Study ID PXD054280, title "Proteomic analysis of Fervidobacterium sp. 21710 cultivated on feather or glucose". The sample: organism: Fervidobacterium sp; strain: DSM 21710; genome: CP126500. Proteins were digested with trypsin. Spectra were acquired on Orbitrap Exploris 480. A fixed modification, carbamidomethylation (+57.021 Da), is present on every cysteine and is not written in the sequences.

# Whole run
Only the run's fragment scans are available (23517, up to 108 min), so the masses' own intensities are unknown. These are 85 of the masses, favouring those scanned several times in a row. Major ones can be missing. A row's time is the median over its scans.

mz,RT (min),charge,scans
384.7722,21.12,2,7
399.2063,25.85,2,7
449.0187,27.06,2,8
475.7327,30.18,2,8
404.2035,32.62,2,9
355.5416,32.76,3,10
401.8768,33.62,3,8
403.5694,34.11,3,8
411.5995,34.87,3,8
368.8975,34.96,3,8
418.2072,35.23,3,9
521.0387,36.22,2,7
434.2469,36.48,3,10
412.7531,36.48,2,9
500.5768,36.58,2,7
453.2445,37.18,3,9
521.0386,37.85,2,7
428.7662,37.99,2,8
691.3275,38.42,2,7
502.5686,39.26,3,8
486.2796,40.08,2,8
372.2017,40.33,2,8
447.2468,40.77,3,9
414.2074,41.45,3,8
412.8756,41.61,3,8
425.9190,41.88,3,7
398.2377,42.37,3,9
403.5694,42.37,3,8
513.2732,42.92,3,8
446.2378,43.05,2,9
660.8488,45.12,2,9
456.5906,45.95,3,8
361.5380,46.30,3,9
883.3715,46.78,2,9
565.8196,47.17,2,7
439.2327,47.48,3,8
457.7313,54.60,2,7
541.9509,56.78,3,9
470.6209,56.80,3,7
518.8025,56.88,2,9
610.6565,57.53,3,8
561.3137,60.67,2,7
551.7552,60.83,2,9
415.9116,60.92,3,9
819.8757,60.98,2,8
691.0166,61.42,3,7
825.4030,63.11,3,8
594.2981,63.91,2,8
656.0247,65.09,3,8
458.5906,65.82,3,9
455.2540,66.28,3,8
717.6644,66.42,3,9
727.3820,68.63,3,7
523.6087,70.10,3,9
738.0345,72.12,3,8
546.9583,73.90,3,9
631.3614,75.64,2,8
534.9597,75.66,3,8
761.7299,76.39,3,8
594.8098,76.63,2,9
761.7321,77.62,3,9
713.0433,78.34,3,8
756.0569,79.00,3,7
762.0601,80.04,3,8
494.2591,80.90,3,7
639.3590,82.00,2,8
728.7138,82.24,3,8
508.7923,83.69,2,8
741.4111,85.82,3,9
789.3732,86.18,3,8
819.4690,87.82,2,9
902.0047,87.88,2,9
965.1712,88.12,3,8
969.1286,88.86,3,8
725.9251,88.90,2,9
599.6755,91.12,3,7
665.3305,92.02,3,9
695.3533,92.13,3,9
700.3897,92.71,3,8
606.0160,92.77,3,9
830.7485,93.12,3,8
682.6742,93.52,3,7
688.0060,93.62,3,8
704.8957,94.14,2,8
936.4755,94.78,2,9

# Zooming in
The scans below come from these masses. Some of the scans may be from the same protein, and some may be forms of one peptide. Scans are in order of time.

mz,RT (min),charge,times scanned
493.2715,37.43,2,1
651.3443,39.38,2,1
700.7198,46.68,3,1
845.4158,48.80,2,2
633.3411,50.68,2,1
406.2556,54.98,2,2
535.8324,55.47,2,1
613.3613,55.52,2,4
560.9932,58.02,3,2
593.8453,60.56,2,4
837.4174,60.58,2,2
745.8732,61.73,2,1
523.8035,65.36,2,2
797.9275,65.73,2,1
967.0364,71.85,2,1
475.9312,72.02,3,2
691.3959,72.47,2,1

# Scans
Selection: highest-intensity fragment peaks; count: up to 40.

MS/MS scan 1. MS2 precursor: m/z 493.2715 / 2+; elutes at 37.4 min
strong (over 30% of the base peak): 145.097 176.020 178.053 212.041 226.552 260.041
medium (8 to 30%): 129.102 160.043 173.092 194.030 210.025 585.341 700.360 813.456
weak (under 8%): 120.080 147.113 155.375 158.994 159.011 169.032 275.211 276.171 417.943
Peak identities: 147.113 -> y1 +K, 275.211 -> y2 +K, 585.341 -> y4 +YF, 700.360 -> y5 +D, 813.456 -> y6 +L, 173.092 -> b2 +TA, 129.102 -> y1-H2O, 145.097 -> a2, 120.080 -> Imm-F
Proposed peptide: TALDYFKK
Match confidence: confident, 99%
Protein: Bifunctional UDP-sugar hydrolase/5'-nucleotidase (ENT78_10770, A0A7V4KF45, Fervidobacterium pennivorans)

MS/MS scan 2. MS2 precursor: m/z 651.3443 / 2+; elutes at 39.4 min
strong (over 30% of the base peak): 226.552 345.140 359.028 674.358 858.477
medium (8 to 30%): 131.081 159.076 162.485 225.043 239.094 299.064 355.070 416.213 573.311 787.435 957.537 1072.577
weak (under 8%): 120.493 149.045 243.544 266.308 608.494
Peak identities: 573.311 -> y6, 674.358 -> y7 +T, 787.435 -> y8 +L, 858.477 -> y9 +A, 957.537 -> y10 +V, 1072.577 -> y11 +D, 159.076 -> b2 +TG, 345.140 -> b4 +AD, 131.081 -> a2
Proposed peptide: TGADVALTNGGGIR
Match confidence: confident, 99%
Protein: a variant or close relative of Bifunctional UDP-sugar hydrolase/5'-nucleotidase (ENT78_10770, A0A7V4KF45, Fervidobacterium pennivorans)

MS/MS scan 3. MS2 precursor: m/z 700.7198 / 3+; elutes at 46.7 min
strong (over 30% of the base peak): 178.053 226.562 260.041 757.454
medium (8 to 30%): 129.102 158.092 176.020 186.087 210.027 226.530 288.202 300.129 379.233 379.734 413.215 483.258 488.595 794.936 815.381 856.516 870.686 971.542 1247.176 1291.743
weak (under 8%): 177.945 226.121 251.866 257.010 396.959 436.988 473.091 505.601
Peak identities: 757.454 -> y7, 379.233 -> y7^2+, 856.516 -> y8 +V, 971.542 -> y9 +D, 794.936 -> y14^2+, 186.087 -> b2 +NA, 300.129 -> b3 +N, 413.215 -> b4 +L, 129.102 -> y1-H2O, 158.092 -> a2, 483.258 -> int(PASNL)
Proposed peptide: NANLVFKDQVDVPASNLKK
Match confidence: fairly confident, 90%
Protein: Small ribosomal subunit protein uS8 (rpsH, A0A172T0S9, Fervidobacterium pennivorans)

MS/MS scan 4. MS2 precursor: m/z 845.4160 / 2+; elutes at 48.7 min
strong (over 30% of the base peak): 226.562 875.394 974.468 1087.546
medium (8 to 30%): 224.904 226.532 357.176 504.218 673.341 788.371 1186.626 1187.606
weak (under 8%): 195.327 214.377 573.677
Peak identities: 673.341 -> y6, 788.371 -> y7 +D, 875.394 -> y8 +S, 974.468 -> y9 +V, 1087.546 -> y10 +L, 1186.626 -> y11 +V, 357.176 -> b3 +INE, 504.218 -> b4 +M(+15.99)
Proposed peptide: INEM(+15.99)VLVSDVNNGNR
Match confidence: confident, 99%
Protein: Aspartate 1-decarboxylase (panD, A0A7V4NF52, Fervidobacterium pennivorans)

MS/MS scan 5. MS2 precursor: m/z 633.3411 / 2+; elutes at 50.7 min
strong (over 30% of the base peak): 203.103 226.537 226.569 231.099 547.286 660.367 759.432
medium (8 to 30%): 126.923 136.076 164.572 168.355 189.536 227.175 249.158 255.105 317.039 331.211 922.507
Peak identities: 547.286 -> y5, 660.367 -> y6 +L, 759.432 -> y7 +V, 922.507 -> y8 +Y, 231.099 -> b2 +TE, 203.103 -> a2, 136.076 -> Imm-Y
Proposed peptide: TELYVLTQNGK
Match confidence: confident, 99%
Protein: Uncharacterized protein (JM64_07700, A0A172T4H3, Fervidobacterium pennivorans)

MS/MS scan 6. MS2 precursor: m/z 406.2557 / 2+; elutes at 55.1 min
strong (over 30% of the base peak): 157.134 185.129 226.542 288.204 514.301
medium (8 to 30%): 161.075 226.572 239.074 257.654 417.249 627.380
Peak identities: 288.204 -> y2 +IR, 417.249 -> y3 +E, 514.301 -> y4 +P, 257.654 -> y4^2+, 627.380 -> y5 +I, 185.129 -> b2 +AL, 157.134 -> a2
Proposed peptide: ALIPEIR
Match confidence: fairly confident, 95%
Protein: Bifunctional UDP-sugar hydrolase/5'-nucleotidase (ENT78_10770, A0A7V4KF45, Fervidobacterium pennivorans)

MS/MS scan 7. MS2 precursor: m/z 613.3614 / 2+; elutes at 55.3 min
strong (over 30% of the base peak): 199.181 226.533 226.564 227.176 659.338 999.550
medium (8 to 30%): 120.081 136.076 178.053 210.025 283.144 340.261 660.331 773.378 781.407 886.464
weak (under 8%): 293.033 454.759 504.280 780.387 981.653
Peak identities: 659.338 -> y6, 773.378 -> y7 +N, 886.464 -> y8 +L, 999.550 -> y9 +I, 227.176 -> b2 +II, 340.261 -> b3 +I, 199.181 -> a2
Proposed peptide: IIILNPDNSVK
Match confidence: fairly confident, 90%
Protein: Aspartate 1-decarboxylase (panD, A0A7V4NF52, Fervidobacterium pennivorans)

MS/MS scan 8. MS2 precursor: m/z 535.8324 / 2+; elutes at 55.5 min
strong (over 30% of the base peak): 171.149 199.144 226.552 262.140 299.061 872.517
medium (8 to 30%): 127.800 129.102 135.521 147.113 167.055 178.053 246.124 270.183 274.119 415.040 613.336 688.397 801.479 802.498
Peak identities: 147.113 -> y1 +K, 688.397 -> y6, 801.479 -> y7 +L, 872.517 -> y8 +A, 199.144 -> b2 +VV, 270.183 -> b3 +A, 129.102 -> y1-H2O, 171.149 -> a2
Proposed peptide: VVALNSNLLK
Match confidence: fairly confident, 90%
Protein: a variant or close relative of Uncharacterized protein (JM64_07700, A0A172T4H3, Fervidobacterium pennivorans)

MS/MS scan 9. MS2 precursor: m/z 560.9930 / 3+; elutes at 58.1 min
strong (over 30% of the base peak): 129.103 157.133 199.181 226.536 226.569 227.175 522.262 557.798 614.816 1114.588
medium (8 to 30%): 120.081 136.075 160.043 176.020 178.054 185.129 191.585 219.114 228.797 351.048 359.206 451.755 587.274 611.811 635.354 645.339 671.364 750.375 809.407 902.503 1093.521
Peak identities: 902.503 -> y8, 451.755 -> y8^2+, 1114.588 -> y10 +PD, 557.798 -> y10^2+, 614.816 -> y11^2+ +N, 671.364 -> y12^2+ +L, 227.175 -> b2 +II, 199.181 -> a2
Proposed peptide: IIILNPDNSVKEIRG
Match confidence: fairly confident, 90%
Protein: Aspartate 1-decarboxylase (panD, A0A7V4NF52, Fervidobacterium pennivorans)

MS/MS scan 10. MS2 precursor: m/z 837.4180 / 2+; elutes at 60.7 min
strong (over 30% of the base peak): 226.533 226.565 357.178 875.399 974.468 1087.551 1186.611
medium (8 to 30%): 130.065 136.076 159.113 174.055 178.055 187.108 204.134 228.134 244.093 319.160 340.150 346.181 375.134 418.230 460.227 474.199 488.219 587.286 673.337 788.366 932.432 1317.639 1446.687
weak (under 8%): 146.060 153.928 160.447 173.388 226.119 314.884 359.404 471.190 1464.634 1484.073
Compared with scan 4, the neutral mass is about 16.00 Da lighter. Shared peaks include that scan's b3, y6, y7, y8, y9, y10 and y11. Moved by the same mass: that scan's b4 to 488.219.
Peak identities: 346.181 -> y3 +GNR, 460.227 -> y4 +N, 673.337 -> y6 +VN, 788.366 -> y7 +D, 875.399 -> y8 +S, 974.468 -> y9 +V, 1087.551 -> y10 +L, 1186.611 -> y11 +V, 1446.687 -> y13 +EM, 228.134 -> b2 +IN, 357.178 -> b3 +E, 488.219 -> b4 +M, 587.286 -> b5 +V, 340.150 -> b3-NH3, 471.190 -> b4-NH3, 159.113 -> int(VS-CO), 187.108 -> int(VS), 244.093 -> int(NE), 375.134 -> int(NEM), 474.199 -> int(NEMV)
Proposed peptide: INEMVLVSDVNNGNR
Match confidence: confident, 99%
Protein: Aspartate 1-decarboxylase (panD, A0A7V4NF52, Fervidobacterium pennivorans)

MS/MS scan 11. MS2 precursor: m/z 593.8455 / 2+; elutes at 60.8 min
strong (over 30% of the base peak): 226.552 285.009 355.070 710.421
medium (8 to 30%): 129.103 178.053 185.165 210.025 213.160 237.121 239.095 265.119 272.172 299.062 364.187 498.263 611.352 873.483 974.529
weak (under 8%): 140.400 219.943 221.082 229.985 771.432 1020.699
Peak identities: 272.172 -> y2 +PR, 498.263 -> y4 +PE, 611.352 -> y5 +I, 710.421 -> y6 +V, 873.483 -> y7 +Y, 974.529 -> y8 +T, 213.160 -> b2 +LV, 185.165 -> a2, 364.187 -> int(VTY)
Proposed peptide: LVTYVIPEPR
Match confidence: confident, 99%
Protein: Aspartate 1-decarboxylase (panD, A0A7V4NF52, Fervidobacterium pennivorans)

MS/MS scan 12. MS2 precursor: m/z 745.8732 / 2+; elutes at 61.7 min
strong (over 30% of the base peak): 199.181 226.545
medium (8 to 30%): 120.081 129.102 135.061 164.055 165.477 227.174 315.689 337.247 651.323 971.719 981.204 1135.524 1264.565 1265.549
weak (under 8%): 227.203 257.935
Peak identities: 651.323 -> y5, 1135.524 -> y10, 1264.565 -> y11 +E, 227.174 -> b2 +IL, 129.102 -> y1-H2O, 199.181 -> a2, 120.081 -> Imm-F
Proposed peptide: ILEGPNSEDLEFK
Match confidence: fairly confident, 90%
Protein: Bifunctional UDP-sugar hydrolase/5'-nucleotidase (ENT78_10770, A0A7V4KF45, Fervidobacterium pennivorans)

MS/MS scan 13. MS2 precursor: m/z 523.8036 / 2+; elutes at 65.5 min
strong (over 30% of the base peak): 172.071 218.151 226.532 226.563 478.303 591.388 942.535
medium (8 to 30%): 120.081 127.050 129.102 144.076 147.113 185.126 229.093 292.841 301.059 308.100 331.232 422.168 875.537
Peak identities: 147.113 -> y1 +K, 218.151 -> y2 +A, 331.232 -> y3 +L, 478.303 -> y4 +F, 591.388 -> y5 +L, 875.537 -> y8 +GNL, 172.071 -> b2 +NG, 229.093 -> b3 +G, 129.102 -> y1-H2O, 144.076 -> a2, 120.081 -> Imm-F
Proposed peptide: NGGNLLFLAK
Match confidence: confident, 99%
Protein: Uncharacterized protein (JM64_07700, A0A172T4H3, Fervidobacterium pennivorans)

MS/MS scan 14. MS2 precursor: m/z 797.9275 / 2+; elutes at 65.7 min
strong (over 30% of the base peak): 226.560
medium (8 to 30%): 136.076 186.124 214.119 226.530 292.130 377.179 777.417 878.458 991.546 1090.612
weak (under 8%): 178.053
Peak identities: 777.417 -> y7, 878.458 -> y8 +T, 991.546 -> y9 +I, 1090.612 -> y10 +V, 214.119 -> b2 +NV, 377.179 -> b3 +Y, 186.124 -> a2, 292.130 -> int(YQ), 136.076 -> Imm-Y
Proposed peptide: NVYQVITPEAAYVK
Match confidence: fairly confident, 90%
Protein: Bifunctional UDP-sugar hydrolase/5'-nucleotidase (ENT78_10770, A0A7V4KF45, Fervidobacterium pennivorans)

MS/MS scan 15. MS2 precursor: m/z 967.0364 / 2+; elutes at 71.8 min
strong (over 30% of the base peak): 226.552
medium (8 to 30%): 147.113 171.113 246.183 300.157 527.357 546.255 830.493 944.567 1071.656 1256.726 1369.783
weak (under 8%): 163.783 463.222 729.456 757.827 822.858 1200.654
Peak identities: 147.113 -> y1 +K, 246.183 -> y2 +V, 527.357 -> y5 +PAI, 729.456 -> y7 +TT, 830.493 -> y8 +T, 1071.656 -> y10 +QI, 1256.726 -> y12 +GQ, 1369.783 -> y13 +I, 171.113 -> b2 +LG, 300.157 -> b3 +E, 463.222 -> b4 +Y, 546.255 -> b5-H2O
Proposed peptide: LGEYTIGQQITTTPAIVK
Match confidence: confident, 99%
Protein: Uncharacterized protein (JM64_07700, A0A172T4H3, Fervidobacterium pennivorans)

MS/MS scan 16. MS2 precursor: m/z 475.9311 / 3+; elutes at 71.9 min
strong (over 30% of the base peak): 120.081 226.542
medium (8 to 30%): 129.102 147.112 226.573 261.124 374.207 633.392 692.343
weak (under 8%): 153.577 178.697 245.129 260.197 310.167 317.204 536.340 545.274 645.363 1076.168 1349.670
Peak identities: 147.112 -> y1 +K, 260.197 -> y2 +I, 536.340 -> y4 +YI, 633.392 -> y5 +P, 317.204 -> y5^2+, 545.274 -> b5, 692.343 -> b6 +F, 129.102 -> y1-H2O, 374.207 -> int(PYI), 120.081 -> Imm-F
Proposed peptide: DGKPFFTPYIIK
Match confidence: confident, 99%
Protein: Bifunctional UDP-sugar hydrolase/5'-nucleotidase (ENT78_10770, A0A7V4KF45, Fervidobacterium pennivorans)

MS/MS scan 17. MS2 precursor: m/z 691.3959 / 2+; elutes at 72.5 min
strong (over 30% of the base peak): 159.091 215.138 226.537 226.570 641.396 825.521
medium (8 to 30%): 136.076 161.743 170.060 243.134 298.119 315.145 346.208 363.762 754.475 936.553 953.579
Peak identities: 346.208 -> y3 +QAK, 641.396 -> y6 +PVV, 754.475 -> y7 +I, 825.521 -> y8 +A, 953.579 -> y9 +Q, 243.134 -> b2 +IE, 936.553 -> y9-NH3, 215.138 -> a2, 315.145 -> int(WQ), 159.091 -> Imm-W
Proposed peptide: IEWQAIPVVQAK
Match confidence: confident, 99%
Protein: Bifunctional UDP-sugar hydrolase/5'-nucleotidase (ENT78_10770, A0A7V4KF45, Fervidobacterium pennivorans)

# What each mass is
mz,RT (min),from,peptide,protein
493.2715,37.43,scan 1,TALDYFKK,Bifunctional UDP-sugar hydrolase/5'-nucleotidase (A0A7V4KF45)
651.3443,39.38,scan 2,TGADVALTNGGGIR,a variant or close relative of Bifunctional UDP-sugar hydrolase/5'-nucleotidase (A0A7V4KF45)
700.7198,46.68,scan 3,NANLVFKDQVDVPASNLKK,rpsH
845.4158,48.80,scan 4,INEM(+15.99)VLVSDVNNGNR,panD
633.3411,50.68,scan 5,TELYVLTQNGK,Uncharacterized protein (A0A172T4H3)
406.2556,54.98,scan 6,ALIPEIR,Bifunctional UDP-sugar hydrolase/5'-nucleotidase (A0A7V4KF45)
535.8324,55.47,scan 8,VVALNSNLLK,a variant or close relative of Uncharacterized protein (A0A172T4H3)
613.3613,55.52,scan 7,IIILNPDNSVK,panD
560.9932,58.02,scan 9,IIILNPDNSVKEIRG,panD
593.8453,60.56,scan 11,LVTYVIPEPR,panD
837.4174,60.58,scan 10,INEMVLVSDVNNGNR,panD
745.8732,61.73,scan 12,ILEGPNSEDLEFK,Bifunctional UDP-sugar hydrolase/5'-nucleotidase (A0A7V4KF45)
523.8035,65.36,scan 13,NGGNLLFLAK,Uncharacterized protein (A0A172T4H3)
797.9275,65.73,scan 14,NVYQVITPEAAYVK,Bifunctional UDP-sugar hydrolase/5'-nucleotidase (A0A7V4KF45)
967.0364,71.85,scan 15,LGEYTIGQQITTTPAIVK,Uncharacterized protein (A0A172T4H3)
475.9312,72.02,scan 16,DGKPFFTPYIIK,Bifunctional UDP-sugar hydrolase/5'-nucleotidase (A0A7V4KF45)
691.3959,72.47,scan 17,IEWQAIPVVQAK,Bifunctional UDP-sugar hydrolase/5'-nucleotidase (A0A7V4KF45)

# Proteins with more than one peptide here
- Scans 1, 2, 6, 12, 14, 16 and 17: 7 peptides of Bifunctional UDP-sugar hydrolase/5'-nucleotidase (ENT78_10770, A0A7V4KF45, Fervidobacterium pennivorans) or of its close relatives.
- Scans 4, 7, 9, 10 and 11: 4 peptides of Aspartate 1-decarboxylase (panD, A0A7V4NF52, Fervidobacterium pennivorans). These scans cover residues 40-64 and 103-117 of its 117 residues.
- Scans 5, 8, 13 and 15: 4 peptides of Uncharacterized protein (JM64_07700, A0A172T4H3, Fervidobacterium pennivorans) or of its close relatives.